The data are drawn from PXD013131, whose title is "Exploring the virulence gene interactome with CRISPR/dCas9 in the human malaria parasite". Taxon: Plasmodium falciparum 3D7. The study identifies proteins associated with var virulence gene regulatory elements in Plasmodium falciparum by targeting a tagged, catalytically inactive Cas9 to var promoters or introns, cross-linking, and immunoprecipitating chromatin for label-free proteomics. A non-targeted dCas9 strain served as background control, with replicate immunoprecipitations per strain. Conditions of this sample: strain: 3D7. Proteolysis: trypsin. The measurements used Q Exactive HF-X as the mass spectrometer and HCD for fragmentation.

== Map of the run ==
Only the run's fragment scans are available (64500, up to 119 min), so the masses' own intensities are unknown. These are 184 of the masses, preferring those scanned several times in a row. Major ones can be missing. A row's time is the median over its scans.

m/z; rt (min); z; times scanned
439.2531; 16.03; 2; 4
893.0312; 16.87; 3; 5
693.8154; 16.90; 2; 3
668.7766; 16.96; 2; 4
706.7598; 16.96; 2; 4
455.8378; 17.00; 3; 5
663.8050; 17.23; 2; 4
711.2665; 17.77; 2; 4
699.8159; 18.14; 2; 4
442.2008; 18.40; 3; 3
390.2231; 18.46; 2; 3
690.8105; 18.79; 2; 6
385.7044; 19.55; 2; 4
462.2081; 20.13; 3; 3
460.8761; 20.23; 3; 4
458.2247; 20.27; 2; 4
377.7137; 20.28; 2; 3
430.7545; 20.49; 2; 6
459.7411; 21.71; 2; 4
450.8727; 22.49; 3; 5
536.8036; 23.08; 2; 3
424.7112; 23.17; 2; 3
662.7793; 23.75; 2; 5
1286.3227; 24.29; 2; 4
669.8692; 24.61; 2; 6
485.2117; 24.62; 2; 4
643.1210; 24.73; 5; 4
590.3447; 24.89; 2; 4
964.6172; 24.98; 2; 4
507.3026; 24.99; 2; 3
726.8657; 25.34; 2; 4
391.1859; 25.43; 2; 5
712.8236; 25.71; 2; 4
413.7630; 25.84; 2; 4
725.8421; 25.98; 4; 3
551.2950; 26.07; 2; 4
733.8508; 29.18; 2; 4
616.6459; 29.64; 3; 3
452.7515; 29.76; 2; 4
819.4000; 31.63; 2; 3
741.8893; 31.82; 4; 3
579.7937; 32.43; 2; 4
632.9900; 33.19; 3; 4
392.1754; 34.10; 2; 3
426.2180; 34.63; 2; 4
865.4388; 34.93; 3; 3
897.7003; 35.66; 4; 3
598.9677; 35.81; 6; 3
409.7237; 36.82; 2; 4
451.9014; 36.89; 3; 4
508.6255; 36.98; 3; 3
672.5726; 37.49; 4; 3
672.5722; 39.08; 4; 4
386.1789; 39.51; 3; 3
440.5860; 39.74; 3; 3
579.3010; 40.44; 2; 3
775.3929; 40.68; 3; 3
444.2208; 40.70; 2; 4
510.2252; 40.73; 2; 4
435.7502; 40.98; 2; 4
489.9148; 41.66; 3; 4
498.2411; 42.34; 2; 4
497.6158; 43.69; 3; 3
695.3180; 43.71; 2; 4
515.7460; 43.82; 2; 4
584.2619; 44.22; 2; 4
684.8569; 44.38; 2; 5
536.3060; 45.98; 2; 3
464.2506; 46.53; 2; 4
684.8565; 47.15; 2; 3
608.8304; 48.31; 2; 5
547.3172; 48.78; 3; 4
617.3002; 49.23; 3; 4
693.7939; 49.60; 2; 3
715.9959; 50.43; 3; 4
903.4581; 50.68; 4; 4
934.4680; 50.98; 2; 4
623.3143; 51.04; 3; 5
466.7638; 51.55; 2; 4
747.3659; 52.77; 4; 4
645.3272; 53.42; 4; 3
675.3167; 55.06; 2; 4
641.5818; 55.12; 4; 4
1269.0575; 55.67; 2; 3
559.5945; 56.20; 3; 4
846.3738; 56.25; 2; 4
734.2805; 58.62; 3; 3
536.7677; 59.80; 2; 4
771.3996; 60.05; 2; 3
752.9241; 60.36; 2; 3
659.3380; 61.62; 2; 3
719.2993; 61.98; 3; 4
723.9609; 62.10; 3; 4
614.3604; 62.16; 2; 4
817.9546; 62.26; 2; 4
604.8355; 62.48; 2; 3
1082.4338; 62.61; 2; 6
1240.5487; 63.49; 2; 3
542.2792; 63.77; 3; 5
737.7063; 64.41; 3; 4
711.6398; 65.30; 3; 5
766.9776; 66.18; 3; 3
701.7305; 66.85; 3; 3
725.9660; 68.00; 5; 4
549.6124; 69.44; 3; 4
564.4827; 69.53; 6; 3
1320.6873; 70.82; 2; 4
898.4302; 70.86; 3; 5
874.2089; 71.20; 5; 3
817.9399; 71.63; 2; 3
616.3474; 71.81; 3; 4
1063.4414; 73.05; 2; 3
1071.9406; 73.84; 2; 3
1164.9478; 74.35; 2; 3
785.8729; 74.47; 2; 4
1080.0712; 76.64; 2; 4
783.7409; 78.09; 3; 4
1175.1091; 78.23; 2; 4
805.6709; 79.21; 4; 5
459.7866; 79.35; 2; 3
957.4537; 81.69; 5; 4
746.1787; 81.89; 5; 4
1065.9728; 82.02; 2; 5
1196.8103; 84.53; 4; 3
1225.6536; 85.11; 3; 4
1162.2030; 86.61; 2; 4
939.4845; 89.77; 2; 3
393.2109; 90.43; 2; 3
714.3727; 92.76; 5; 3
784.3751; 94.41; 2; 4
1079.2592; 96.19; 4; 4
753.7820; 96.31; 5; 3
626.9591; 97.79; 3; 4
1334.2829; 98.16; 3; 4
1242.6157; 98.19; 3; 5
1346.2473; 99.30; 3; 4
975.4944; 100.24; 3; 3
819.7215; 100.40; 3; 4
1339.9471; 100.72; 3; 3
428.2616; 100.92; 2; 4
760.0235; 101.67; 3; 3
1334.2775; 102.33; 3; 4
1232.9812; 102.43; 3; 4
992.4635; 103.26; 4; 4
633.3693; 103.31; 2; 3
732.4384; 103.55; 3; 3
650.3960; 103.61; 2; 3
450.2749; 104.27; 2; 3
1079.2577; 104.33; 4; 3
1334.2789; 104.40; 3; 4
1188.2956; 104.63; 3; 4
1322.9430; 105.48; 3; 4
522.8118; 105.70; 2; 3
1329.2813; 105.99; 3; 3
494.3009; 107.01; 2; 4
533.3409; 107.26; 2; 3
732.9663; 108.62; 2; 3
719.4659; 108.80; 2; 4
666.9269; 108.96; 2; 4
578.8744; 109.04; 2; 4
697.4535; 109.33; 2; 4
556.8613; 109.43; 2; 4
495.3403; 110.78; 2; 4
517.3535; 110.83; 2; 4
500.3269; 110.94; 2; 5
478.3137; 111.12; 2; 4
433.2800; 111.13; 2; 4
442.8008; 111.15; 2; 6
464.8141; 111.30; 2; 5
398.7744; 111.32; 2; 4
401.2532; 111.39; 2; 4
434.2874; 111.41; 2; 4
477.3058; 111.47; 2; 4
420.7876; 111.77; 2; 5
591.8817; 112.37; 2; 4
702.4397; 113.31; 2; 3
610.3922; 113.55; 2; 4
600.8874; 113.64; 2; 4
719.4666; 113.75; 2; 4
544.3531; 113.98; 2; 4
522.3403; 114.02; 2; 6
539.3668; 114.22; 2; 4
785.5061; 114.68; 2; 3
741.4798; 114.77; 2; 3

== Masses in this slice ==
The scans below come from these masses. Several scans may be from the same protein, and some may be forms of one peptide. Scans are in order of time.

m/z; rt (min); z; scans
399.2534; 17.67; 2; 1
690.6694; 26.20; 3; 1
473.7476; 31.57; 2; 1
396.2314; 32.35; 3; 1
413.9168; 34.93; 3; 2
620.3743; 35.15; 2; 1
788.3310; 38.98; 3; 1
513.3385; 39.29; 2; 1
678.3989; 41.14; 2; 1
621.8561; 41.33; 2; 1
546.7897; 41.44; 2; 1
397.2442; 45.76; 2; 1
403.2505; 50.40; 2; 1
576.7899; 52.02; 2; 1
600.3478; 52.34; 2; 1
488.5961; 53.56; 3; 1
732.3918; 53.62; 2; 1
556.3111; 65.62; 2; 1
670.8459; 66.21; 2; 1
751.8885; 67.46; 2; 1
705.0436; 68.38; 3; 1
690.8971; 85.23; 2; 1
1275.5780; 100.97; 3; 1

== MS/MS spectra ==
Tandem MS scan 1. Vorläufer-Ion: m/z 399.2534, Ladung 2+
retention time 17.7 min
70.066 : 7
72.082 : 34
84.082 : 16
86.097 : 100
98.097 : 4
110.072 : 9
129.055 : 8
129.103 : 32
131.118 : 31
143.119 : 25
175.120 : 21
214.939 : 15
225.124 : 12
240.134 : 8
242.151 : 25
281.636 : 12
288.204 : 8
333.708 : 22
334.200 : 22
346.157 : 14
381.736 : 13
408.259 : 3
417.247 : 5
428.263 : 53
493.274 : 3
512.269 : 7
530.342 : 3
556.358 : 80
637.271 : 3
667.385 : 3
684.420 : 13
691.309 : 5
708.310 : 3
Peptide matches:
* IQKGPVR	90%
Source protein: 40S ribosomal protein S17, putative (PF3D7_1242700, Q8I502)
Identified fragments:
70.066 : 7 [imm P]
72.082 : 34 [imm V]
84.082 : 16 [imm K-NH3]
86.097 : 100 [imm L/I]
98.097 : 4 [?]
110.072 : 9 [?]
129.055 : 8 [?]
129.103 : 32 [?]
131.118 : 31 [?]
143.119 : 25 [?]
175.120 : 21 [y1]
214.939 : 15 [?]
225.124 : 12 [b2-NH3]
240.134 : 8 [?]
242.151 : 25 [b2]
281.636 : 12 [?]
288.204 : 8 [?]
333.708 : 22 [?]
334.200 : 22 [y6-NH3 2+]
346.157 : 14 [?]
381.736 : 13 [?]
408.259 : 3 [?]
417.247 : 5 [?]
428.263 : 53 [y4]
493.274 : 3 [?]
512.269 : 7 [?]
530.342 : 3 [?]
556.358 : 80 [y5]
637.271 : 3 [?]
667.385 : 3 [y6-NH3]
684.420 : 13 [y6]
691.309 : 5 [?]
708.310 : 3 [?]

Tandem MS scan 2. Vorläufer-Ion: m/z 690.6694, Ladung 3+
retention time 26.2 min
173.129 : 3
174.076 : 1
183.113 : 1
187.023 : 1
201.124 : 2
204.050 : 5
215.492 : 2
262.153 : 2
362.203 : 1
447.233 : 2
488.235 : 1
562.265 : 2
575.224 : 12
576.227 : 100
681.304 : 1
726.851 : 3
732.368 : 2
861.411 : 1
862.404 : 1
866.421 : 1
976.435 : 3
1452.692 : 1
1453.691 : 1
Peptide matches:
* VTSGTTAPSSSMHDHVITNK	60%
Source protein: Golgi protein 2 (PF3D7_1123500, Q8IIC8), if the peptide is right
Identified fragments:
173.129 : 3 [a2]
174.076 : 1 [?]
183.113 : 1 [b2-H2O]
187.023 : 1 [?]
201.124 : 2 [b2]
204.050 : 5 [?]
215.492 : 2 [?]
262.153 : 2 [?]
362.203 : 1 [y3]
447.233 : 2 [?]
488.235 : 1 [?]
562.265 : 2 [?]
575.224 : 12 [?]
576.227 : 100 [?]
681.304 : 1 [?]
726.851 : 3 [y13 2+]
732.368 : 2 [?]
861.411 : 1 [?]
862.404 : 1 [?]
866.421 : 1 [?]
976.435 : 3 [?]
1452.692 : 1 [y13]
1453.691 : 1 [y13 isotope]

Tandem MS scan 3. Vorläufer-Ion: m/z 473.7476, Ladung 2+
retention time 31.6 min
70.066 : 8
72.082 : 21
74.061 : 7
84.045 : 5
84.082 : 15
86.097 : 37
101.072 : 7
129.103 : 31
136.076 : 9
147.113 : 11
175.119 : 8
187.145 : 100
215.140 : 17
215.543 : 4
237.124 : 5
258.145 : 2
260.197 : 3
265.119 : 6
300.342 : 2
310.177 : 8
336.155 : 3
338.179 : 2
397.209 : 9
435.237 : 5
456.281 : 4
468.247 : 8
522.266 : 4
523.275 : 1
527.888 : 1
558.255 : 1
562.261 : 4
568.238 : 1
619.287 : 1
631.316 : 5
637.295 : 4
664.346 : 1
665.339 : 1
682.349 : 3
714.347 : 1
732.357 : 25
Peptide matches:
* TITYASYK	99%
Source protein: GTP cyclohydrolase 1 (PF3D7_1224000, Q8I5H7)
Identified fragments:
70.066 : 8 [?]
72.082 : 21 [?]
74.061 : 7 [a1]
84.045 : 5 [?]
84.082 : 15 [imm K-NH3]
86.097 : 37 [imm L/I]
101.072 : 7 [?]
129.103 : 31 [y1-H2O]
136.076 : 9 [imm Y]
147.113 : 11 [y1]
175.119 : 8 [?]
187.145 : 100 [a2]
215.140 : 17 [b2]
215.543 : 4 [?]
237.124 : 5 [internal TY-CO]
258.145 : 2 [?]
260.197 : 3 [?]
265.119 : 6 [internal TY]
300.342 : 2 [?]
310.177 : 8 [y2]
336.155 : 3 [internal TYA]
338.179 : 2 [?]
397.209 : 9 [y3]
435.237 : 5 [?]
456.281 : 4 [?]
468.247 : 8 [y4]
522.266 : 4 [?]
523.275 : 1 [?]
527.888 : 1 [?]
558.255 : 1 [?]
562.261 : 4 [?]
568.238 : 1 [?]
619.287 : 1 [?]
631.316 : 5 [y5]
637.295 : 4 [?]
664.346 : 1 [?]
665.339 : 1 [?]
682.349 : 3 [?]
714.347 : 1 [y6-H2O]
732.357 : 25 [y6]

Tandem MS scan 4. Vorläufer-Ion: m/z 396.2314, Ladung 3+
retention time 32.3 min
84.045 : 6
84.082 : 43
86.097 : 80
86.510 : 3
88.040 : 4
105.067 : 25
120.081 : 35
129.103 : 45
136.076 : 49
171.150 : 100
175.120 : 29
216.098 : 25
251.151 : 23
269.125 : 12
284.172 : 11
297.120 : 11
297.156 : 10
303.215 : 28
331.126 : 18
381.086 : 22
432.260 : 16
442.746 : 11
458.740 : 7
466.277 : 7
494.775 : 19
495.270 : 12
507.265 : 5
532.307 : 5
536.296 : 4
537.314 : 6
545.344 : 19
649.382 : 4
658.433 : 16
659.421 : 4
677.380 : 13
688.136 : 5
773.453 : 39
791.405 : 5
Peptide matches:
* VVSQDLLEKR	99%
Source protein: Uncharacterized protein (PF3D7_1013300, Q8IJR2)
Identified fragments:
84.045 : 6 [imm E-H2O]
84.082 : 43 [imm K-NH3]
86.097 : 80 [imm L/I]
86.510 : 3 [?]
88.040 : 4 [imm D]
105.067 : 25 [?]
120.081 : 35 [?]
129.103 : 45 [?]
136.076 : 49 [?]
171.150 : 100 [a2]
175.120 : 29 [y1]
216.098 : 25 [internal SQ]
251.151 : 23 [?]
269.125 : 12 [?]
284.172 : 11 [?]
297.120 : 11 [?]
297.156 : 10 [?]
303.215 : 28 [y2]
331.126 : 18 [internal SQD]
381.086 : 22 [?]
432.260 : 16 [y3]
442.746 : 11 [y7-NH3 2+]
458.740 : 7 [?]
466.277 : 7 [?]
494.775 : 19 [y8 2+]
495.270 : 12 [?]
507.265 : 5 [?]
532.307 : 5 [?]
536.296 : 4 [?]
537.314 : 6 [?]
545.344 : 19 [y4]
649.382 : 4 [?]
658.433 : 16 [y5]
659.421 : 4 [?]
677.380 : 13 [?]
688.136 : 5 [?]
773.453 : 39 [y6]
791.405 : 5 [?]

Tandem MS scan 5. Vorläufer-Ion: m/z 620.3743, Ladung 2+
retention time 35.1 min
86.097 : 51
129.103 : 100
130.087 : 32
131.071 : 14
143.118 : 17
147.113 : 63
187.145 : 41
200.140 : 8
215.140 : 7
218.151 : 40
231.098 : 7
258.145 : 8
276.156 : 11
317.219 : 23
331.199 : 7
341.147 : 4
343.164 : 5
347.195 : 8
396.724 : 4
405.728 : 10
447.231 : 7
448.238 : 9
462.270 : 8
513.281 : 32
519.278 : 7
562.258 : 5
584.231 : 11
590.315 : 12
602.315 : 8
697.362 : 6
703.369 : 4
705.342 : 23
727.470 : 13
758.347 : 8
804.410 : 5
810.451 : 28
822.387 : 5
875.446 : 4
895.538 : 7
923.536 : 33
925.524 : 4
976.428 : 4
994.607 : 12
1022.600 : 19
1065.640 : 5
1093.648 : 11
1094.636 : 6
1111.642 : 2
Peptide matches:
* LRQDPSLIVAK	99%
Source protein: Exported protein 2 (PF3D7_1471100, Q8IKC8)
Identified fragments:
86.097 : 51 [imm L/I]
129.103 : 100 [y1-H2O]
130.087 : 32 [y1-NH3]
131.071 : 14 [?]
143.118 : 17 [?]
147.113 : 63 [y1]
187.145 : 41 [?]
200.140 : 8 [y2-H2O]
215.140 : 7 [?]
218.151 : 40 [y2]
231.098 : 7 [?]
258.145 : 8 [?]
276.156 : 11 [?]
317.219 : 23 [y3]
331.199 : 7 [?]
341.147 : 4 [internal QDP]
343.164 : 5 [?]
347.195 : 8 [?]
396.724 : 4 [b7-H2O 2+]
405.728 : 10 [b7 2+]
447.231 : 7 [?]
448.238 : 9 [?]
462.270 : 8 [b8 2+]
513.281 : 32 [b4]
519.278 : 7 [?]
562.258 : 5 [?]
584.231 : 11 [?]
590.315 : 12 [?]
602.315 : 8 [?]
697.362 : 6 [b6]
703.369 : 4 [?]
705.342 : 23 [?]
727.470 : 13 [y7]
758.347 : 8 [?]
804.410 : 5 [?]
810.451 : 28 [b7]
822.387 : 5 [?]
875.446 : 4 [?]
895.538 : 7 [a8]
923.536 : 33 [b8]
925.524 : 4 [?]
976.428 : 4 [?]
994.607 : 12 [a9]
1022.600 : 19 [b9]
1065.640 : 5 [a10]
1093.648 : 11 [b10]
1094.636 : 6 [?]
1111.642 : 2 [?]

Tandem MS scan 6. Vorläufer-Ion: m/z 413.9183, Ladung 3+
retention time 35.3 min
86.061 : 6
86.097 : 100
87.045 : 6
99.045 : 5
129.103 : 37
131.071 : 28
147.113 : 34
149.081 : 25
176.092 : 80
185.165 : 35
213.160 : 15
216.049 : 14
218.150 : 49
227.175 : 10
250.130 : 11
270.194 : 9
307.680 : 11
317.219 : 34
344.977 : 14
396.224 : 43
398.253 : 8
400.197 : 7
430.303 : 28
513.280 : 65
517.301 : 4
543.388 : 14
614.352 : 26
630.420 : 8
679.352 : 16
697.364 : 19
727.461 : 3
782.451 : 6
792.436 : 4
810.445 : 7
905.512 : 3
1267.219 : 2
The same neutral mass as scan 5, at another charge and at about the same time. The peaks in common include scan 5's b4, b6, b7, y1, y2 and y3.
Peptide matches:
* LRQDPSLIVAK	99%
Source protein: Exported protein 2 (PF3D7_1471100, Q8IKC8)
Identified fragments:
86.061 : 6 [?]
86.097 : 100 [imm L/I]
87.045 : 6 [?]
99.045 : 5 [?]
129.103 : 37 [y1-H2O]
131.071 : 28 [?]
147.113 : 34 [y1]
149.081 : 25 [?]
176.092 : 80 [?]
185.165 : 35 [internal IV-CO]
213.160 : 15 [internal IV]
216.049 : 14 [?]
218.150 : 49 [y2]
227.175 : 10 [internal LI]
250.130 : 11 [?]
270.194 : 9 [b2]
307.680 : 11 [?]
317.219 : 34 [y3]
344.977 : 14 [?]
396.224 : 43 [?]
398.253 : 8 [b3]
400.197 : 7 [internal RQD]
430.303 : 28 [y4]
513.280 : 65 [b4]
517.301 : 4 [?]
543.388 : 14 [y5]
614.352 : 26 [?]
630.420 : 8 [y6]
679.352 : 16 [b6-H2O]
697.364 : 19 [b6]
727.461 : 3 [?]
782.451 : 6 [a7]
792.436 : 4 [b7-H2O]
810.445 : 7 [b7]
905.512 : 3 [?]
1267.219 : 2 [?]

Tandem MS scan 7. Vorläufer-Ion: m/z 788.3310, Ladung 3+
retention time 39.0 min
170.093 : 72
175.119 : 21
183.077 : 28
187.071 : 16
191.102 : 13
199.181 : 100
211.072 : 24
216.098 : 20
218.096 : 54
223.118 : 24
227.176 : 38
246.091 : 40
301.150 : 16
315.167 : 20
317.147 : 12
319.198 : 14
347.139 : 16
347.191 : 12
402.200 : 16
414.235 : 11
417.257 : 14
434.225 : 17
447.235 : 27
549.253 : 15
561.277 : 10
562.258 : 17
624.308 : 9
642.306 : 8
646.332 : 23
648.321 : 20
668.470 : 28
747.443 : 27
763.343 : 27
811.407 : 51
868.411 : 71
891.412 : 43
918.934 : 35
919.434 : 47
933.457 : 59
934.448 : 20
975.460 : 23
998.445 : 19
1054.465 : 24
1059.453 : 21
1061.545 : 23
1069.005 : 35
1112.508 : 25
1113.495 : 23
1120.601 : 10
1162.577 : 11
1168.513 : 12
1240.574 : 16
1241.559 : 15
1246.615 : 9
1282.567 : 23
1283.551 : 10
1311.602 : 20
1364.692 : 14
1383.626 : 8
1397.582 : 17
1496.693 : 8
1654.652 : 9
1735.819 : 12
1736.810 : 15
Peptide matches:
* NMTNTFEQDNNYNMNDNKR	99%
Source protein: GTP cyclohydrolase 1 (PF3D7_1224000, Q8I5H7)
Identified fragments:
170.093 : 72 [?]
175.119 : 21 [y1]
183.077 : 28 [?]
187.071 : 16 [?]
191.102 : 13 [?]
199.181 : 100 [?]
211.072 : 24 [?]
216.098 : 20 [?]
218.096 : 54 [a2]
223.118 : 24 [?]
227.176 : 38 [?]
246.091 : 40 [b2]
301.150 : 16 [?]
315.167 : 20 [?]
317.147 : 12 [internal TNT]
319.198 : 14 [?]
347.139 : 16 [b3]
347.191 : 12 [?]
402.200 : 16 [?]
414.235 : 11 [?]
417.257 : 14 [y3]
434.225 : 17 [?]
447.235 : 27 [?]
549.253 : 15 [?]
561.277 : 10 [?]
562.258 : 17 [?]
624.308 : 9 [?]
642.306 : 8 [?]
646.332 : 23 [y5]
648.321 : 20 [?]
668.470 : 28 [?]
747.443 : 27 [?]
763.343 : 27 [?]
811.407 : 51 [?]
868.411 : 71 [?]
891.412 : 43 [y7]
918.934 : 35 [?]
919.434 : 47 [?]
933.457 : 59 [?]
934.448 : 20 [?]
975.460 : 23 [?]
998.445 : 19 [?]
1054.465 : 24 [y8]
1059.453 : 21 [y17 2+]
1061.545 : 23 [?]
1069.005 : 35 [?]
1112.508 : 25 [?]
1113.495 : 23 [?]
1120.601 : 10 [?]
1162.577 : 11 [?]
1168.513 : 12 [y9]
1240.574 : 16 [?]
1241.559 : 15 [?]
1246.615 : 9 [?]
1282.567 : 23 [y10]
1283.551 : 10 [?]
1311.602 : 20 [?]
1364.692 : 14 [?]
1383.626 : 8 [?]
1397.582 : 17 [y11]
1496.693 : 8 [?]
1654.652 : 9 [?]
1735.819 : 12 [?]
1736.810 : 15 [?]

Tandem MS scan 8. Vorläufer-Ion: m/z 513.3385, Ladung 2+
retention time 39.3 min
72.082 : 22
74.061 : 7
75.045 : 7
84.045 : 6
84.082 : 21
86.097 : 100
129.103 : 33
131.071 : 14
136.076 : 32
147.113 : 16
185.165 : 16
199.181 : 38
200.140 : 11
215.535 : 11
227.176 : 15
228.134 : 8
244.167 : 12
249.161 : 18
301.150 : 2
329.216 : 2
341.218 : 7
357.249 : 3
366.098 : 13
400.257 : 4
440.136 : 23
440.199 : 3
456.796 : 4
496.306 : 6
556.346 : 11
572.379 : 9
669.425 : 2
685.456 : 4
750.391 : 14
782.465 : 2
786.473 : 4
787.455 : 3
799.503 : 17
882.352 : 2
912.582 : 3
Peptide matches:
* ILNISKLPK	99%
Source protein: GTP cyclohydrolase 1 (PF3D7_1224000, Q8I5H7)
Identified fragments:
72.082 : 22 [?]
74.061 : 7 [?]
75.045 : 7 [?]
84.045 : 6 [?]
84.082 : 21 [imm K-NH3]
86.097 : 100 [imm L/I]
129.103 : 33 [y1-H2O]
131.071 : 14 [?]
136.076 : 32 [?]
147.113 : 16 [y1]
185.165 : 16 [?]
199.181 : 38 [a2]
200.140 : 11 [internal LN-CO]
215.535 : 11 [?]
227.176 : 15 [b2]
228.134 : 8 [internal LN]
244.167 : 12 [y2]
249.161 : 18 [?]
301.150 : 2 [?]
329.216 : 2 [internal ISK]
341.218 : 7 [b3]
357.249 : 3 [y3]
366.098 : 13 [?]
400.257 : 4 [y7 2+]
440.136 : 23 [?]
440.199 : 3 [?]
456.796 : 4 [y8 2+]
496.306 : 6 [?]
556.346 : 11 [?]
572.379 : 9 [y5]
669.425 : 2 [b6]
685.456 : 4 [y6]
750.391 : 14 [?]
782.465 : 2 [y7-NH3]
786.473 : 4 [?]
787.455 : 3 [?]
799.503 : 17 [y7]
882.352 : 2 [?]
912.582 : 3 [y8]

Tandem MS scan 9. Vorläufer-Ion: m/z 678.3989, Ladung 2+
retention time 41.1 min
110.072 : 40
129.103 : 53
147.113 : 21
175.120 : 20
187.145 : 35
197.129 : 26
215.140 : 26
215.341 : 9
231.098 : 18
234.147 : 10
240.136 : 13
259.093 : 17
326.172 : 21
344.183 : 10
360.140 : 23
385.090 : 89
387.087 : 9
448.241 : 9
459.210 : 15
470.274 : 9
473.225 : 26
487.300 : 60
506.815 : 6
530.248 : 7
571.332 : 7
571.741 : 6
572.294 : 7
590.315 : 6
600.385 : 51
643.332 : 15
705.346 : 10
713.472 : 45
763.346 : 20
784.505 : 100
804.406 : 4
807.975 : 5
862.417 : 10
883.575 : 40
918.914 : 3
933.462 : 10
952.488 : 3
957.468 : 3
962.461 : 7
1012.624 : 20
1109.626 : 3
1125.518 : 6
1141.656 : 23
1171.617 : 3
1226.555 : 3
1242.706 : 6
Peptide matches:
* ITEEVAIIPSKR	99%
Source protein: 40S ribosomal protein S17, putative (PF3D7_1242700, Q8I502)
Identified fragments:
110.072 : 40 [?]
129.103 : 53 [?]
147.113 : 21 [?]
175.120 : 20 [y1]
187.145 : 35 [a2]
197.129 : 26 [b2-H2O]
215.140 : 26 [b2]
215.341 : 9 [?]
231.098 : 18 [internal TE]
234.147 : 10 [?]
240.136 : 13 [?]
259.093 : 17 [internal EE]
326.172 : 21 [b3-H2O]
344.183 : 10 [b3]
360.140 : 23 [internal TEE]
385.090 : 89 [?]
387.087 : 9 [?]
448.241 : 9 [?]
459.210 : 15 [internal TEEV]
470.274 : 9 [y4-NH3]
473.225 : 26 [b4]
487.300 : 60 [y4]
506.815 : 6 [y9 2+]
530.248 : 7 [?]
571.332 : 7 [y10 2+]
571.741 : 6 [?]
572.294 : 7 [b5]
590.315 : 6 [?]
600.385 : 51 [y5]
643.332 : 15 [b6]
705.346 : 10 [?]
713.472 : 45 [y6]
763.346 : 20 [?]
784.505 : 100 [y7]
804.406 : 4 [?]
807.975 : 5 [?]
862.417 : 10 [?]
883.575 : 40 [y8]
918.914 : 3 [?]
933.462 : 10 [?]
952.488 : 3 [?]
957.468 : 3 [?]
962.461 : 7 [?]
1012.624 : 20 [y9]
1109.626 : 3 [?]
1125.518 : 6 [?]
1141.656 : 23 [y10]
1171.617 : 3 [?]
1226.555 : 3 [?]
1242.706 : 6 [y11]

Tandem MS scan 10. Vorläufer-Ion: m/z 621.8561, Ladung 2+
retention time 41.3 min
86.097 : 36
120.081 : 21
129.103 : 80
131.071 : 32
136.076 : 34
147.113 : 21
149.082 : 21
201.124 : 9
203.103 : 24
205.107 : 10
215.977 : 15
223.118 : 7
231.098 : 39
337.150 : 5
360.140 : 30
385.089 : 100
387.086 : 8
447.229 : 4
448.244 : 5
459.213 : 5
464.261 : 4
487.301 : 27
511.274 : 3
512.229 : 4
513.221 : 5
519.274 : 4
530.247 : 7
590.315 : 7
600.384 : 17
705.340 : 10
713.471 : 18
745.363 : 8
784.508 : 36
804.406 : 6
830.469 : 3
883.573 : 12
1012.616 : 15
Compared with scan 9, this peptide measures about 113.09 Da lighter. Shared peaks include that scan's y4, y5, y6, y7, y8 and y9. Moved by the same mass: that scan's b3 to 231.098 (b2 here), b4 to 360.140 (b3 here), b5 to 459.213 (b4 here), b6 to 530.247 (b5 here).
Peptide matches:
* TEEVAIIPSKR	99%
Source protein: 40S ribosomal protein S17, putative (PF3D7_1242700, Q8I502)
Identified fragments:
86.097 : 36 [imm L/I]
120.081 : 21 [?]
129.103 : 80 [?]
131.071 : 32 [?]
136.076 : 34 [?]
147.113 : 21 [?]
149.082 : 21 [?]
201.124 : 9 [?]
203.103 : 24 [a2]
205.107 : 10 [?]
215.977 : 15 [?]
223.118 : 7 [?]
231.098 : 39 [b2]
337.150 : 5 [?]
360.140 : 30 [b3]
385.089 : 100 [?]
387.086 : 8 [?]
447.229 : 4 [?]
448.244 : 5 [?]
459.213 : 5 [b4]
464.261 : 4 [?]
487.301 : 27 [y4]
511.274 : 3 [?]
512.229 : 4 [?]
513.221 : 5 [?]
519.274 : 4 [?]
530.247 : 7 [b5]
590.315 : 7 [?]
600.384 : 17 [y5]
705.340 : 10 [?]
713.471 : 18 [y6]
745.363 : 8 [?]
784.508 : 36 [y7]
804.406 : 6 [?]
830.469 : 3 [?]
883.573 : 12 [y8]
1012.616 : 15 [y9]

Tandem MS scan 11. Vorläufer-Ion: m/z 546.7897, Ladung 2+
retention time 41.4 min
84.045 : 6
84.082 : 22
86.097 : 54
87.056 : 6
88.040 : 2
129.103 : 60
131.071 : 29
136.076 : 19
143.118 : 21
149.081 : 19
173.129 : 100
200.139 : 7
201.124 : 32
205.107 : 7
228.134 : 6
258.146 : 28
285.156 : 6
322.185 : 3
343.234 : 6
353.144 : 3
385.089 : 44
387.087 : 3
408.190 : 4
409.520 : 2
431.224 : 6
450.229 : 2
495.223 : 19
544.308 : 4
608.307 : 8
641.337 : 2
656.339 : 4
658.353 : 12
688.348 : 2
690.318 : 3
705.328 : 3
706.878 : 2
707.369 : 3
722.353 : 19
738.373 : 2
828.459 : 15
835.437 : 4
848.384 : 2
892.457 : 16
Peptide matches:
* SLGINISNM[Oxidation]K	99%
Source protein: 40S ribosomal protein S17, putative (PF3D7_1242700, Q8I502)
Identified fragments:
84.045 : 6 [?]
84.082 : 22 [imm K-NH3]
86.097 : 54 [imm L/I]
87.056 : 6 [imm N]
88.040 : 2 [?]
129.103 : 60 [y1-H2O]
131.071 : 29 [?]
136.076 : 19 [?]
143.118 : 21 [?]
149.081 : 19 [?]
173.129 : 100 [a2]
200.139 : 7 [internal IN-CO]
201.124 : 32 [b2]
205.107 : 7 [?]
228.134 : 6 [internal IN]
258.146 : 28 [b3]
285.156 : 6 [internal GIN]
322.185 : 3 [?]
343.234 : 6 [?]
353.144 : 3 [?]
385.089 : 44 [?]
387.087 : 3 [?]
408.190 : 4 [y3]
409.520 : 2 [?]
431.224 : 6 [y4-CH4SO]
450.229 : 2 [?]
495.223 : 19 [y4]
544.308 : 4 [y5-CH4SO]
608.307 : 8 [y5]
641.337 : 2 [?]
656.339 : 4 [?]
658.353 : 12 [y6-CH4SO]
688.348 : 2 [?]
690.318 : 3 [?]
705.328 : 3 [y6-NH3]
706.878 : 2 [?]
707.369 : 3 [?]
722.353 : 19 [y6]
738.373 : 2 [?]
828.459 : 15 [y8-CH4SO]
835.437 : 4 [y7]
848.384 : 2 [?]
892.457 : 16 [y8]

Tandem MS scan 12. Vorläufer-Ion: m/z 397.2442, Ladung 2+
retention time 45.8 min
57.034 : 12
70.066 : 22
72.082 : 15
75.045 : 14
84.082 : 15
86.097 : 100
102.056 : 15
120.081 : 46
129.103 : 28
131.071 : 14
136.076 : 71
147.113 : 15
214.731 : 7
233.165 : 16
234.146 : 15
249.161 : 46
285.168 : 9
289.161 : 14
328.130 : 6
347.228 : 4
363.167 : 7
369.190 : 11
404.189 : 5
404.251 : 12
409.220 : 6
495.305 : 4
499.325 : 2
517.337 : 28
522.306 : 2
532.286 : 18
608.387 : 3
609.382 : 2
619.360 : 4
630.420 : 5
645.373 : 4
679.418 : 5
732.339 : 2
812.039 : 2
Peptide matches:
* YIIGLSK	95%
Source protein: GTP cyclohydrolase 1 (PF3D7_1224000, Q8I5H7)
Identified fragments:
57.034 : 12 [?]
70.066 : 22 [?]
72.082 : 15 [?]
75.045 : 14 [?]
84.082 : 15 [imm K-NH3]
86.097 : 100 [imm L/I]
102.056 : 15 [?]
120.081 : 46 [?]
129.103 : 28 [y1-H2O]
131.071 : 14 [?]
136.076 : 71 [imm Y]
147.113 : 15 [y1]
214.731 : 7 [?]
233.165 : 16 [?]
234.146 : 15 [y2]
249.161 : 46 [a2]
285.168 : 9 [?]
289.161 : 14 [?]
328.130 : 6 [?]
347.228 : 4 [y3]
363.167 : 7 [?]
369.190 : 11 [?]
404.189 : 5 [?]
404.251 : 12 [y4]
409.220 : 6 [?]
495.305 : 4 [?]
499.325 : 2 [y5-H2O]
517.337 : 28 [y5]
522.306 : 2 [?]
532.286 : 18 [?]
608.387 : 3 [?]
609.382 : 2 [?]
619.360 : 4 [?]
630.420 : 5 [y6]
645.373 : 4 [?]
679.418 : 5 [?]
732.339 : 2 [?]
812.039 : 2 [?]

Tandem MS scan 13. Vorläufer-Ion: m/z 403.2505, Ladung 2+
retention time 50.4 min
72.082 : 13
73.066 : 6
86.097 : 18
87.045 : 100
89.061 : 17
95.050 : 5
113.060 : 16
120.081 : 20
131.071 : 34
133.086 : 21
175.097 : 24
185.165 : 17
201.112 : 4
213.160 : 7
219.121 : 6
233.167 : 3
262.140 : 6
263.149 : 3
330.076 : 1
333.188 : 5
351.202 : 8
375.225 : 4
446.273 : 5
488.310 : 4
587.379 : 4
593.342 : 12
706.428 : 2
Peptide matches:
* VLFLASR	99%
Source protein: Golgi protein 2 (PF3D7_1123500, Q8IIC8)
Identified fragments:
72.082 : 13 [imm V]
73.066 : 6 [?]
86.097 : 18 [imm L/I]
87.045 : 100 [?]
89.061 : 17 [?]
95.050 : 5 [?]
113.060 : 16 [?]
120.081 : 20 [imm F]
131.071 : 34 [?]
133.086 : 21 [?]
175.097 : 24 [?]
185.165 : 17 [a2]
201.112 : 4 [?]
213.160 : 7 [b2]
219.121 : 6 [?]
233.167 : 3 [?]
262.140 : 6 [?]
263.149 : 3 [?]
330.076 : 1 [?]
333.188 : 5 [y3]
351.202 : 8 [?]
375.225 : 4 [?]
446.273 : 5 [y4]
488.310 : 4 [?]
587.379 : 4 [?]
593.342 : 12 [y5]
706.428 : 2 [y6]

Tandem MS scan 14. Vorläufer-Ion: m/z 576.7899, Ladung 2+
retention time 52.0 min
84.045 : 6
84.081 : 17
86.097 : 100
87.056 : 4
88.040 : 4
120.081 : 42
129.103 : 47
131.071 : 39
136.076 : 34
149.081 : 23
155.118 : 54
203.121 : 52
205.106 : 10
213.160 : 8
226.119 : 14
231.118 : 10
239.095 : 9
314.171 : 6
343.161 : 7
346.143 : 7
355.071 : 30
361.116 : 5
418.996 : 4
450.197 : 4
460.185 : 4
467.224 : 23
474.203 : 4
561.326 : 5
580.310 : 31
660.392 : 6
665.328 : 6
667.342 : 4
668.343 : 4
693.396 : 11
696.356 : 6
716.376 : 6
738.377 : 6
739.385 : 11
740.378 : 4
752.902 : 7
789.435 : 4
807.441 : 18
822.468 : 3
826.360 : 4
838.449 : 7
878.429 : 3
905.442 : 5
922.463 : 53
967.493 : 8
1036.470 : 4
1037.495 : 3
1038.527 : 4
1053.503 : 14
Peptide matches:
* VMDNLIYER	99%
Source protein: Uncharacterized protein (PF3D7_1128900, A0A143ZYW1)
Identified fragments:
84.045 : 6 [imm E-H2O]
84.081 : 17 [?]
86.097 : 100 [imm L/I]
87.056 : 4 [imm N]
88.040 : 4 [imm D]
120.081 : 42 [?]
129.103 : 47 [?]
131.071 : 39 [?]
136.076 : 34 [imm Y]
149.081 : 23 [?]
155.118 : 54 [?]
203.121 : 52 [a2]
205.106 : 10 [?]
213.160 : 8 [?]
226.119 : 14 [?]
231.118 : 10 [b2]
239.095 : 9 [?]
314.171 : 6 [?]
343.161 : 7 [internal DNL]
346.143 : 7 [b3]
355.071 : 30 [?]
361.116 : 5 [internal MDN]
418.996 : 4 [?]
450.197 : 4 [y3-NH3]
460.185 : 4 [b4]
467.224 : 23 [y3]
474.203 : 4 [internal MDNL]
561.326 : 5 [?]
580.310 : 31 [y4]
660.392 : 6 [?]
665.328 : 6 [?]
667.342 : 4 [?]
668.343 : 4 [b6-H2O]
693.396 : 11 [y5]
696.356 : 6 [?]
716.376 : 6 [?]
738.377 : 6 [?]
739.385 : 11 [?]
740.378 : 4 [?]
752.902 : 7 [?]
789.435 : 4 [y6-H2O]
807.441 : 18 [y6]
822.468 : 3 [?]
826.360 : 4 [?]
838.449 : 7 [?]
878.429 : 3 [?]
905.442 : 5 [y7-NH3]
922.463 : 53 [y7]
967.493 : 8 [?]
1036.470 : 4 [y8-NH3]
1037.495 : 3 [?]
1038.527 : 4 [?]
1053.503 : 14 [y8]

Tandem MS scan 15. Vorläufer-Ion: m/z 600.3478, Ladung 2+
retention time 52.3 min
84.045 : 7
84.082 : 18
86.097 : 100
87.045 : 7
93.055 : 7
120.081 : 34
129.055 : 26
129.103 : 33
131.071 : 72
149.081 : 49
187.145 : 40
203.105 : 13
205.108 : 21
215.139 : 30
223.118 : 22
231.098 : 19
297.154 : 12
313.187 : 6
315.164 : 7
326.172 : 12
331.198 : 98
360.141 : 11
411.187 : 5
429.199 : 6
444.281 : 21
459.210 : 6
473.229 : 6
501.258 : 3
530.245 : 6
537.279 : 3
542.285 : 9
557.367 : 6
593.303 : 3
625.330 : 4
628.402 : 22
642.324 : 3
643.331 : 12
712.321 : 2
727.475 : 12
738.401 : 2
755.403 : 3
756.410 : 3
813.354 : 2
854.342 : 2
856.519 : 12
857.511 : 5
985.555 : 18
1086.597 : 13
Relative to scan 9, this peptide measures about 156.10 Da lighter. Recurring here: scan 9's b2, b4 and b6. Moved by the same mass: scan 9's y4 to 331.198 (y3 here), y5 to 444.281 (y4 here), y6 to 557.367 (y5 here), y7 to 628.402 (y6 here), y8 to 727.475 (y7 here).
Peptide matches:
* ITEEVAIIPSK	99%
Source protein: 40S ribosomal protein S17, putative (PF3D7_1242700, Q8I502)
Identified fragments:
84.045 : 7 [imm E-H2O]
84.082 : 18 [imm K-NH3]
86.097 : 100 [imm L/I]
87.045 : 7 [?]
93.055 : 7 [?]
120.081 : 34 [?]
129.055 : 26 [?]
129.103 : 33 [y1-H2O]
131.071 : 72 [?]
149.081 : 49 [?]
187.145 : 40 [a2]
203.105 : 13 [internal TE-CO]
205.108 : 21 [?]
215.139 : 30 [b2]
223.118 : 22 [?]
231.098 : 19 [internal TE]
297.154 : 12 [?]
313.187 : 6 [y3-H2O]
315.164 : 7 [?]
326.172 : 12 [b3-H2O]
331.198 : 98 [y3]
360.141 : 11 [internal TEE]
411.187 : 5 [?]
429.199 : 6 [internal EEVA]
444.281 : 21 [y4]
459.210 : 6 [internal TEEV]
473.229 : 6 [b4]
501.258 : 3 [?]
530.245 : 6 [?]
537.279 : 3 [?]
542.285 : 9 [?]
557.367 : 6 [y5]
593.303 : 3 [?]
625.330 : 4 [b6-H2O]
628.402 : 22 [y6]
642.324 : 3 [?]
643.331 : 12 [b6]
712.321 : 2 [?]
727.475 : 12 [y7]
738.401 : 2 [b7-H2O]
755.403 : 3 [?]
756.410 : 3 [b7]
813.354 : 2 [?]
854.342 : 2 [?]
856.519 : 12 [y8]
857.511 : 5 [?]
985.555 : 18 [y9]
1086.597 : 13 [y10]

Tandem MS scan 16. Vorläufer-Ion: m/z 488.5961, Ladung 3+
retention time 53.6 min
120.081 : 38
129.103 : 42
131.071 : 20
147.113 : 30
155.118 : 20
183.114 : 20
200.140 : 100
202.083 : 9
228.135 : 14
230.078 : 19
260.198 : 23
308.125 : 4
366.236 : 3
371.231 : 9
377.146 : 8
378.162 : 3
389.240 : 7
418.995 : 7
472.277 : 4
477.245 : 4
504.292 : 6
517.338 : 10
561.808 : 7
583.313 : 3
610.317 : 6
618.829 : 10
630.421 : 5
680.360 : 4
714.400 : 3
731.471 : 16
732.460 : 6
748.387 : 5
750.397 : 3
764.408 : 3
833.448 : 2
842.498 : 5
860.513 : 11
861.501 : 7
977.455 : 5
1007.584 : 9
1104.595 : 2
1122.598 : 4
Peptide matches:
* NINDFETLKELK	99%
Source protein: Acidic leucine-rich nuclear phosphoprotein 32-related protein (PF14_0257, Q8ILI6)
Identified fragments:
120.081 : 38 [imm F]
129.103 : 42 [y1-H2O]
131.071 : 20 [?]
147.113 : 30 [y1]
155.118 : 20 [?]
183.114 : 20 [?]
200.140 : 100 [a2]
202.083 : 9 [internal ND-CO]
228.135 : 14 [b2]
230.078 : 19 [internal ND]
260.198 : 23 [y2]
308.125 : 4 [?]
366.236 : 3 [y6 2+]
371.231 : 9 [y3-H2O]
377.146 : 8 [internal NDF]
378.162 : 3 [?]
389.240 : 7 [y3]
418.995 : 7 [?]
472.277 : 4 [internal ETLK]
477.245 : 4 [?]
504.292 : 6 [y8 2+]
517.338 : 10 [y4]
561.808 : 7 [y9 2+]
583.313 : 3 [?]
610.317 : 6 [y10-NH3 2+]
618.829 : 10 [y10 2+]
630.421 : 5 [y5]
680.360 : 4 [?]
714.400 : 3 [?]
731.471 : 16 [y6]
732.460 : 6 [?]
748.387 : 5 [?]
750.397 : 3 [?]
764.408 : 3 [?]
833.448 : 2 [?]
842.498 : 5 [y7-H2O]
860.513 : 11 [y7]
861.501 : 7 [?]
977.455 : 5 [?]
1007.584 : 9 [y8]
1104.595 : 2 [y9-H2O]
1122.598 : 4 [y9]

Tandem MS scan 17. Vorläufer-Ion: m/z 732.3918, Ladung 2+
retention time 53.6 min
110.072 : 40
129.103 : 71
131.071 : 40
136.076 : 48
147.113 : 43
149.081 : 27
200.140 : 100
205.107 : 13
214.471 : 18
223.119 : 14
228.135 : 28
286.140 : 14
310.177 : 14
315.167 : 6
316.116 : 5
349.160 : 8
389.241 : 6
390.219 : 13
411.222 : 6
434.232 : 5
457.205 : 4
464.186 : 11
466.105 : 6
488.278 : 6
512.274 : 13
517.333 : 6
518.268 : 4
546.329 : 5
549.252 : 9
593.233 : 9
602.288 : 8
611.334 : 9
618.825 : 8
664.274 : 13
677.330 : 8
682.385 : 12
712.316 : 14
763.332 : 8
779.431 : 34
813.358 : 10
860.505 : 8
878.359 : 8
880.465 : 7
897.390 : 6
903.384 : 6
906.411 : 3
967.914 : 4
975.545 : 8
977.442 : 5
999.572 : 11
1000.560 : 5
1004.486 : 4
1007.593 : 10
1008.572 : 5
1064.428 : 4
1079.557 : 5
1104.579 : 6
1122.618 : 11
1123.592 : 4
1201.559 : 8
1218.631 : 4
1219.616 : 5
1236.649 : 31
Same neutral mass as scan 16, in a different charge state and at about the same time. Recurring here: scan 16's b2, y1, y3, y4, y7, y8, y9 and y10 2+.
Peptide matches:
* NINDFETLKELK	99%
Source protein: Acidic leucine-rich nuclear phosphoprotein 32-related protein (PF14_0257, Q8ILI6)
Identified fragments:
110.072 : 40 [?]
129.103 : 71 [y1-H2O]
131.071 : 40 [?]
136.076 : 48 [?]
147.113 : 43 [y1]
149.081 : 27 [?]
200.140 : 100 [a2]
205.107 : 13 [?]
214.471 : 18 [?]
223.119 : 14 [?]
228.135 : 28 [b2]
286.140 : 14 [?]
310.177 : 14 [?]
315.167 : 6 [?]
316.116 : 5 [?]
349.160 : 8 [?]
389.241 : 6 [y3]
390.219 : 13 [?]
411.222 : 6 [?]
434.232 : 5 [?]
457.205 : 4 [b4]
464.186 : 11 [?]
466.105 : 6 [?]
488.278 : 6 [?]
512.274 : 13 [?]
517.333 : 6 [y4]
518.268 : 4 [?]
546.329 : 5 [?]
549.252 : 9 [?]
593.233 : 9 [?]
602.288 : 8 [?]
611.334 : 9 [?]
618.825 : 8 [y10 2+]
664.274 : 13 [?]
677.330 : 8 [?]
682.385 : 12 [?]
712.316 : 14 [?]
763.332 : 8 [?]
779.431 : 34 [?]
813.358 : 10 [?]
860.505 : 8 [y7]
878.359 : 8 [?]
880.465 : 7 [?]
897.390 : 6 [?]
903.384 : 6 [?]
906.411 : 3 [?]
967.914 : 4 [?]
975.545 : 8 [?]
977.442 : 5 [?]
999.572 : 11 [?]
1000.560 : 5 [?]
1004.486 : 4 [?]
1007.593 : 10 [y8]
1008.572 : 5 [?]
1064.428 : 4 [?]
1079.557 : 5 [?]
1104.579 : 6 [y9-H2O]
1122.618 : 11 [y9]
1123.592 : 4 [?]
1201.559 : 8 [?]
1218.631 : 4 [y10-H2O]
1219.616 : 5 [y10-NH3]
1236.649 : 31 [y10]

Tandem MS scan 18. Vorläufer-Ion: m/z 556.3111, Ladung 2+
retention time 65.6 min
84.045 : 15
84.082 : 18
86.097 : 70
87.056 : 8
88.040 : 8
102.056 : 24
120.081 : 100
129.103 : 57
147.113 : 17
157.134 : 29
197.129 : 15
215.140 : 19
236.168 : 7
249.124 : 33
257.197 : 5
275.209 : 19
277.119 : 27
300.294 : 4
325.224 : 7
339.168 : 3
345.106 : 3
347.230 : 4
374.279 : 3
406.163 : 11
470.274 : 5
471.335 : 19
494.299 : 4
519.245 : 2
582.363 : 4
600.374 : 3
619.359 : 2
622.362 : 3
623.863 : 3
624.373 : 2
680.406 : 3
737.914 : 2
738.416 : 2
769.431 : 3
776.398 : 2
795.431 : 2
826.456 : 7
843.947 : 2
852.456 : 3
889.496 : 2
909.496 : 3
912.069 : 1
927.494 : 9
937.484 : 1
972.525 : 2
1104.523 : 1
Peptide matches:
* ALTGFQFSIK	99%
Source protein: Heat shock protein 40, type II (PF3D7_0501100.1, Q8I489)
Identified fragments:
84.045 : 15 [imm Q-NH3]
84.082 : 18 [imm K-NH3]
86.097 : 70 [imm L/I]
87.056 : 8 [?]
88.040 : 8 [?]
102.056 : 24 [?]
120.081 : 100 [imm F]
129.103 : 57 [y1-H2O]
147.113 : 17 [y1]
157.134 : 29 [a2]
197.129 : 15 [internal LT-H2O]
215.140 : 19 [internal LT]
236.168 : 7 [?]
249.124 : 33 [?]
257.197 : 5 [?]
275.209 : 19 [?]
277.119 : 27 [?]
300.294 : 4 [?]
325.224 : 7 [?]
339.168 : 3 [?]
345.106 : 3 [?]
347.230 : 4 [y3]
374.279 : 3 [?]
406.163 : 11 [?]
470.274 : 5 [?]
471.335 : 19 [?]
494.299 : 4 [y4]
519.245 : 2 [?]
582.363 : 4 [?]
600.374 : 3 [?]
619.359 : 2 [?]
622.362 : 3 [y5]
623.863 : 3 [?]
624.373 : 2 [?]
680.406 : 3 [?]
737.914 : 2 [?]
738.416 : 2 [?]
769.431 : 3 [y6]
776.398 : 2 [?]
795.431 : 2 [?]
826.456 : 7 [y7]
843.947 : 2 [?]
852.456 : 3 [?]
889.496 : 2 [?]
909.496 : 3 [y8-H2O]
912.069 : 1 [?]
927.494 : 9 [y8]
937.484 : 1 [?]
972.525 : 2 [?]
1104.523 : 1 [?]
Another precursor seems to contribute: FEELNDDLFRETLEPVKK, charge 4, m/z 556.29; its peaks: 275.209 [y2], 277.119 [b2], 374.279 [y3], 406.163 [b3], 519.245 [b4], 600.374 [y5]

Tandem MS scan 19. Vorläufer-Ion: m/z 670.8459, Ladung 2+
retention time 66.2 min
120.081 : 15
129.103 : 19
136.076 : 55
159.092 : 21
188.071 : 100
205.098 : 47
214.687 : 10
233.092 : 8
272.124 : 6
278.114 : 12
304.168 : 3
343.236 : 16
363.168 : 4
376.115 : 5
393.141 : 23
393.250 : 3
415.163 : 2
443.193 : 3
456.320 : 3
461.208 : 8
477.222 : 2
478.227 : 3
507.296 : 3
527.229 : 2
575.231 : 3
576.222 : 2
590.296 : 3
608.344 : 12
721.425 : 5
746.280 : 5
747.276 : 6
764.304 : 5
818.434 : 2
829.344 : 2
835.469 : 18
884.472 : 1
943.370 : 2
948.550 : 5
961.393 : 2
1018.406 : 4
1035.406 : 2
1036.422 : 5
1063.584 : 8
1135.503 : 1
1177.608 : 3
Peptide matches:
* YNDINITNFVK	99%
Source protein: Uncharacterized protein (PF3D7_1128900, A0A143ZYW1)
Identified fragments:
120.081 : 15 [imm F]
129.103 : 19 [y1-H2O]
136.076 : 55 [imm Y]
159.092 : 21 [?]
188.071 : 100 [?]
205.098 : 47 [?]
214.687 : 10 [?]
233.092 : 8 [?]
272.124 : 6 [?]
278.114 : 12 [b2]
304.168 : 3 [?]
343.236 : 16 [?]
363.168 : 4 [internal TNF]
376.115 : 5 [b3-NH3]
393.141 : 23 [b3]
393.250 : 3 [y3]
415.163 : 2 [?]
443.193 : 3 [?]
456.320 : 3 [?]
461.208 : 8 [?]
477.222 : 2 [?]
478.227 : 3 [?]
507.296 : 3 [y4]
527.229 : 2 [?]
575.231 : 3 [?]
576.222 : 2 [?]
590.296 : 3 [?]
608.344 : 12 [y5]
721.425 : 5 [y6]
746.280 : 5 [?]
747.276 : 6 [?]
764.304 : 5 [?]
818.434 : 2 [y7-NH3]
829.344 : 2 [?]
835.469 : 18 [y7]
884.472 : 1 [?]
943.370 : 2 [?]
948.550 : 5 [y8]
961.393 : 2 [?]
1018.406 : 4 [?]
1035.406 : 2 [?]
1036.422 : 5 [?]
1063.584 : 8 [y9]
1135.503 : 1 [?]
1177.608 : 3 [y10]

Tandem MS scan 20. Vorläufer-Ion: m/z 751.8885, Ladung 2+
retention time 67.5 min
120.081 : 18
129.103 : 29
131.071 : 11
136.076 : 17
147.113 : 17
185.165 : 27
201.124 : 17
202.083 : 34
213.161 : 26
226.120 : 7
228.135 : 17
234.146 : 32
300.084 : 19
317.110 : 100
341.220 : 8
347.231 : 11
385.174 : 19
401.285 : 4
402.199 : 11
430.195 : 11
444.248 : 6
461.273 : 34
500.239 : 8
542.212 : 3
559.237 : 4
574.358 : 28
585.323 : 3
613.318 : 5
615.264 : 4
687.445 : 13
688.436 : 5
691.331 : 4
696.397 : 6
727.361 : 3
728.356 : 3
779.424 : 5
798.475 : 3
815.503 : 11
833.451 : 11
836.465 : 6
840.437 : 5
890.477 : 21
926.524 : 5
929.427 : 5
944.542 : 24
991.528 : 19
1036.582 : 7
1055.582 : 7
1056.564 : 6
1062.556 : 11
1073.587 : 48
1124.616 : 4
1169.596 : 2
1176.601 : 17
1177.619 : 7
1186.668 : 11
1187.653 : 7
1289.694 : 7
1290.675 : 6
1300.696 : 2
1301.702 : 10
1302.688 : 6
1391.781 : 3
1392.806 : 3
Peptide matches:
* SNDIEEQIINISK	99%
Source protein: GTP cyclohydrolase 1 (PF3D7_1224000, Q8I5H7)
Identified fragments:
120.081 : 18 [?]
129.103 : 29 [y1-H2O]
131.071 : 11 [?]
136.076 : 17 [?]
147.113 : 17 [y1]
185.165 : 27 [?]
201.124 : 17 [internal IS]
202.083 : 34 [b2]
213.161 : 26 [?]
226.120 : 7 [?]
228.135 : 17 [internal IN]
234.146 : 32 [y2]
300.084 : 19 [b3-NH3]
317.110 : 100 [b3]
341.220 : 8 [internal IIN]
347.231 : 11 [y3]
385.174 : 19 [?]
401.285 : 4 [?]
402.199 : 11 [a4]
430.195 : 11 [b4]
444.248 : 6 [y4-NH3]
461.273 : 34 [y4]
500.239 : 8 [internal IEEQ]
542.212 : 3 [b5-NH3]
559.237 : 4 [b5]
574.358 : 28 [y5]
585.323 : 3 [y10-NH3 2+]
613.318 : 5 [?]
615.264 : 4 [?]
687.445 : 13 [y6]
688.436 : 5 [?]
691.331 : 4 [?]
696.397 : 6 [?]
727.361 : 3 [?]
728.356 : 3 [?]
779.424 : 5 [?]
798.475 : 3 [y7-NH3]
815.503 : 11 [y7]
833.451 : 11 [?]
836.465 : 6 [?]
840.437 : 5 [?]
890.477 : 21 [?]
926.524 : 5 [?]
929.427 : 5 [b8]
944.542 : 24 [y8]
991.528 : 19 [?]
1036.582 : 7 [?]
1055.582 : 7 [y9-H2O]
1056.564 : 6 [y9-NH3]
1062.556 : 11 [?]
1073.587 : 48 [y9]
1124.616 : 4 [?]
1169.596 : 2 [?]
1176.601 : 17 [?]
1177.619 : 7 [?]
1186.668 : 11 [y10]
1187.653 : 7 [?]
1289.694 : 7 [?]
1290.675 : 6 [?]
1300.696 : 2 [?]
1301.702 : 10 [y11]
1302.688 : 6 [?]
1391.781 : 3 [?]
1392.806 : 3 [?]
Another precursor seems to contribute: VIINATGPYGDIIR, charge 2, m/z 751.42; its peaks: 213.161 [b2], 401.285 [y3], 833.451 [y7], 890.477 [y8], 991.528 [y9], 1062.556 [y10], 1176.601 [y11], 1289.694 [y12]

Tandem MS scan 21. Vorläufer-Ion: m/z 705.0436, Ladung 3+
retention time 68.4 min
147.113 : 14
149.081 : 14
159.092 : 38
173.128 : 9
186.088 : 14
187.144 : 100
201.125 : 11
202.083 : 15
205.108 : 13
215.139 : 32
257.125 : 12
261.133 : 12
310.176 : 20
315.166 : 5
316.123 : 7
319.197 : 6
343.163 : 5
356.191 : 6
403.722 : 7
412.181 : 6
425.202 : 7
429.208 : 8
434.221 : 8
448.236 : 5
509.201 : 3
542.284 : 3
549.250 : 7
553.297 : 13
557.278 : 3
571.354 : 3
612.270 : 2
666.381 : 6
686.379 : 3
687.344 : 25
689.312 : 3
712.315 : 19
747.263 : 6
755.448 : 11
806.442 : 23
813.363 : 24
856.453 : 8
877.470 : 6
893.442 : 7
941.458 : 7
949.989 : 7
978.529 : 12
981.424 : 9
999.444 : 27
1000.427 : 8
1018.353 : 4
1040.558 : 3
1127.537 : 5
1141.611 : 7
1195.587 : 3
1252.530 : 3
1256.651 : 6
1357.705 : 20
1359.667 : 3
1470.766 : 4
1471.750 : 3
Peptide matches:
* TIINSNITDTNFLIKDYK	99%
Source protein: Uncharacterized protein (PF3D7_1013300, Q8IJR2)
Identified fragments:
147.113 : 14 [y1]
149.081 : 14 [?]
159.092 : 38 [?]
173.128 : 9 [?]
186.088 : 14 [?]
187.144 : 100 [a2]
201.125 : 11 [?]
202.083 : 15 [?]
205.108 : 13 [?]
215.139 : 32 [b2]
257.125 : 12 [?]
261.133 : 12 [?]
310.176 : 20 [y2]
315.166 : 5 [internal INS]
316.123 : 7 [internal NSN]
319.197 : 6 [?]
343.163 : 5 [?]
356.191 : 6 [?]
403.722 : 7 [?]
412.181 : 6 [?]
425.202 : 7 [y3]
429.208 : 8 [internal INSN]
434.221 : 8 [?]
448.236 : 5 [?]
509.201 : 3 [?]
542.284 : 3 [?]
549.250 : 7 [?]
553.297 : 13 [y4]
557.278 : 3 [?]
571.354 : 3 [?]
612.270 : 2 [?]
666.381 : 6 [y5]
686.379 : 3 [?]
687.344 : 25 [?]
689.312 : 3 [?]
712.315 : 19 [?]
747.263 : 6 [?]
755.448 : 11 [?]
806.442 : 23 [?]
813.363 : 24 [?]
856.453 : 8 [?]
877.470 : 6 [?]
893.442 : 7 [y15 2+]
941.458 : 7 [?]
949.989 : 7 [y16 2+]
978.529 : 12 [?]
981.424 : 9 [?]
999.444 : 27 [?]
1000.427 : 8 [?]
1018.353 : 4 [?]
1040.558 : 3 [y8]
1127.537 : 5 [?]
1141.611 : 7 [y9]
1195.587 : 3 [?]
1252.530 : 3 [?]
1256.651 : 6 [y10]
1357.705 : 20 [y11]
1359.667 : 3 [?]
1470.766 : 4 [y12]
1471.750 : 3 [?]

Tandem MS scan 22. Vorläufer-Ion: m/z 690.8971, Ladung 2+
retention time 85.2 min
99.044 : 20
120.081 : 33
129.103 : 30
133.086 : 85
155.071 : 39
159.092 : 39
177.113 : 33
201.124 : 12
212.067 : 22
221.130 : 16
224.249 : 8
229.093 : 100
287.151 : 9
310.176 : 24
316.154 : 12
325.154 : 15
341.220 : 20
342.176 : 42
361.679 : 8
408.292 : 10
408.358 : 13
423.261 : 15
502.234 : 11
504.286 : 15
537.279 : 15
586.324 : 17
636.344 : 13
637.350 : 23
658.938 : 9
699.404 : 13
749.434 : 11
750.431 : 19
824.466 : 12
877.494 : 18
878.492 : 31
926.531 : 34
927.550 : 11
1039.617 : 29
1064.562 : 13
Peptide matches:
* NNLINLLYIYK	99%
Source protein: Uncharacterized protein (PF3D7_1013300, Q8IJR2)
Identified fragments:
99.044 : 20 [?]
120.081 : 33 [?]
129.103 : 30 [y1-H2O]
133.086 : 85 [?]
155.071 : 39 [?]
159.092 : 39 [?]
177.113 : 33 [?]
201.124 : 12 [?]
212.067 : 22 [b2-NH3]
221.130 : 16 [?]
224.249 : 8 [?]
229.093 : 100 [b2]
287.151 : 9 [?]
310.176 : 24 [y2]
316.154 : 12 [?]
325.154 : 15 [b3-NH3]
341.220 : 20 [internal NLI]
342.176 : 42 [b3]
361.679 : 8 [?]
408.292 : 10 [?]
408.358 : 13 [?]
423.261 : 15 [y3]
502.234 : 11 [?]
504.286 : 15 [?]
537.279 : 15 [?]
586.324 : 17 [y4]
636.344 : 13 [?]
637.350 : 23 [?]
658.938 : 9 [?]
699.404 : 13 [y5]
749.434 : 11 [?]
750.431 : 19 [?]
824.466 : 12 [?]
877.494 : 18 [?]
878.492 : 31 [?]
926.531 : 34 [y7]
927.550 : 11 [?]
1039.617 : 29 [y8]
1064.562 : 13 [?]

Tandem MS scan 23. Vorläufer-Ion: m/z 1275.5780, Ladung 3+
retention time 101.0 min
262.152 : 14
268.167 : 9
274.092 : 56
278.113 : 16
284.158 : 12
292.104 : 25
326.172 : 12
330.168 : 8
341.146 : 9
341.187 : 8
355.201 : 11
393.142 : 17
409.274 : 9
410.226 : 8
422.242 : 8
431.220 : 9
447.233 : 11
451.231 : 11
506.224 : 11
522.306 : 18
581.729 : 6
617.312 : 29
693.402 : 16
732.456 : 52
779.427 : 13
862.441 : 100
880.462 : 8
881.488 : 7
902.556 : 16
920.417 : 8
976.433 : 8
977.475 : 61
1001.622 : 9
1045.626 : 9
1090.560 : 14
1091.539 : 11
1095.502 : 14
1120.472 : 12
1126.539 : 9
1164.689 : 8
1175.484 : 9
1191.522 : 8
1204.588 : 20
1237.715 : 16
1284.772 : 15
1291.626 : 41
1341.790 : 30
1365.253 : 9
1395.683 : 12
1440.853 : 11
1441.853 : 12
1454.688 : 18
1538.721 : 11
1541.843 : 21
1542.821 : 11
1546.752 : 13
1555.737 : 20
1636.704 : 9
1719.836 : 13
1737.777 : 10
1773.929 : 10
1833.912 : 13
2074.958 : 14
Peptide matches:
* NYDLFGQSGLGGTTTNDEAYYTYSNIDPNELFSR via the M+2 peak	90%
Source protein: Heat shock protein 40, type II (PF3D7_0501100.1, Q8I489)
Identified fragments:
262.152 : 14 [y2]
268.167 : 9 [?]
274.092 : 56 [?]
278.113 : 16 [b2]
284.158 : 12 [?]
292.104 : 25 [?]
326.172 : 12 [y5 2+]
330.168 : 8 [?]
341.146 : 9 [internal PNE]
341.187 : 8 [?]
355.201 : 11 [?]
393.142 : 17 [b3]
409.274 : 9 [?]
410.226 : 8 [?]
422.242 : 8 [?]
431.220 : 9 [?]
447.233 : 11 [?]
451.231 : 11 [?]
506.224 : 11 [b4]
522.306 : 18 [y4]
581.729 : 6 [?]
617.312 : 29 [?]
693.402 : 16 [?]
732.456 : 52 [?]
779.427 : 13 [?]
862.441 : 100 [y7]
880.462 : 8 [?]
881.488 : 7 [?]
902.556 : 16 [?]
920.417 : 8 [?]
976.433 : 8 [?]
977.475 : 61 [y8]
1001.622 : 9 [?]
1045.626 : 9 [?]
1090.560 : 14 [y9]
1091.539 : 11 [?]
1095.502 : 14 [b10]
1120.472 : 12 [?]
1126.539 : 9 [?]
1164.689 : 8 [?]
1175.484 : 9 [?]
1191.522 : 8 [b12-H2O]
1204.588 : 20 [y10]
1237.715 : 16 [?]
1284.772 : 15 [?]
1291.626 : 41 [y11]
1341.790 : 30 [?]
1365.253 : 9 [?]
1395.683 : 12 [?]
1440.853 : 11 [?]
1441.853 : 12 [?]
1454.688 : 18 [y12]
1538.721 : 11 [y13-NH3]
1541.843 : 21 [?]
1542.821 : 11 [?]
1546.752 : 13 [?]
1555.737 : 20 [y13]
1636.704 : 9 [?]
1719.836 : 13 [?]
1737.777 : 10 [?]
1773.929 : 10 [?]
1833.912 : 13 [?]
2074.958 : 14 [?]

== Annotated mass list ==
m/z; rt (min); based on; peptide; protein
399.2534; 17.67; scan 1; IQKGPVR; 40S ribosomal protein S17, putative (Q8I502)
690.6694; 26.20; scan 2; VTSGTTAPSSSMHDHVITNK (uncertain); Golgi protein 2 (Q8IIC8), if the peptide is right
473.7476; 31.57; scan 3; TITYASYK; GTP cyclohydrolase 1 (Q8I5H7)
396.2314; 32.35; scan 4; VVSQDLLEKR; Uncharacterized protein (Q8IJR2)
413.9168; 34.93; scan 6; LRQDPSLIVAK; Exported protein 2 (Q8IKC8)
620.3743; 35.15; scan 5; LRQDPSLIVAK; Exported protein 2 (Q8IKC8)
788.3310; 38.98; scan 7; NMTNTFEQDNNYNMNDNKR; GTP cyclohydrolase 1 (Q8I5H7)
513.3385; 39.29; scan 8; ILNISKLPK; GTP cyclohydrolase 1 (Q8I5H7)
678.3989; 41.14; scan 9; ITEEVAIIPSKR; 40S ribosomal protein S17, putative (Q8I502)
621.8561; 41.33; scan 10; TEEVAIIPSKR; 40S ribosomal protein S17, putative (Q8I502)
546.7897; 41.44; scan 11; SLGINISNM[Oxidation]K; 40S ribosomal protein S17, putative (Q8I502)
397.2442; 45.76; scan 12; YIIGLSK; GTP cyclohydrolase 1 (Q8I5H7)
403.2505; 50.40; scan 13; VLFLASR; Golgi protein 2 (Q8IIC8)
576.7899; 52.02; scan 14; VMDNLIYER; Uncharacterized protein (A0A143ZYW1)
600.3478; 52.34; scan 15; ITEEVAIIPSK; 40S ribosomal protein S17, putative (Q8I502)
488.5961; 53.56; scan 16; NINDFETLKELK; PF14_0257
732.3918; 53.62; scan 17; NINDFETLKELK; PF14_0257
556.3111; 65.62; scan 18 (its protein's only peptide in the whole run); ALTGFQFSIK; Heat shock protein 40, type II (Q8I489) (rests on one peptide)
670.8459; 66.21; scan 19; YNDINITNFVK; Uncharacterized protein (A0A143ZYW1)
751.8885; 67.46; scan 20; SNDIEEQIINISK; GTP cyclohydrolase 1 (Q8I5H7)
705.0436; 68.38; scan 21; TIINSNITDTNFLIKDYK; Uncharacterized protein (Q8IJR2)
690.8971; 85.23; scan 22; NNLINLLYIYK; Uncharacterized protein (Q8IJR2)
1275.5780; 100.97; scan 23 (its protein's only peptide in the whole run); NYDLFGQSGLGGTTTNDEAYYTYSNIDPNELFSR via the M+2 peak; Heat shock protein 40, type II (Q8I489) (rests on one peptide)

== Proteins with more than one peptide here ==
- Scans 1, 9, 10, 11 and 15: 5 peptides of 40S ribosomal protein S17, putative (PF3D7_1242700, Q8I502). These scans cover residues 34-45, 61-67 and 108-117 of its 137 residues.
- Scans 3, 7, 8, 12 and 20: 5 peptides of GTP cyclohydrolase 1 (PF3D7_1224000, Q8I5H7). These scans cover residues 88-106, 196-208, 213-221, 297-303 and 361-368 of its 389 residues.
- Scans 4, 21 and 22: 3 peptides of Uncharacterized protein (PF3D7_1013300, Q8IJR2). These scans cover residues 59-69, 179-188 and 549-566 of its 628 residues.
- Scans 14 and 19: 2 peptides of Uncharacterized protein (PF3D7_1128900, A0A143ZYW1). These scans cover residues 27-35 and 385-395 of its 622 residues.
- Scans 18 and 23: 2 peptides of Heat shock protein 40, type II (PF3D7_0501100.1, Q8I489). These scans cover residues 143-176 and 325-334 of its 402 residues.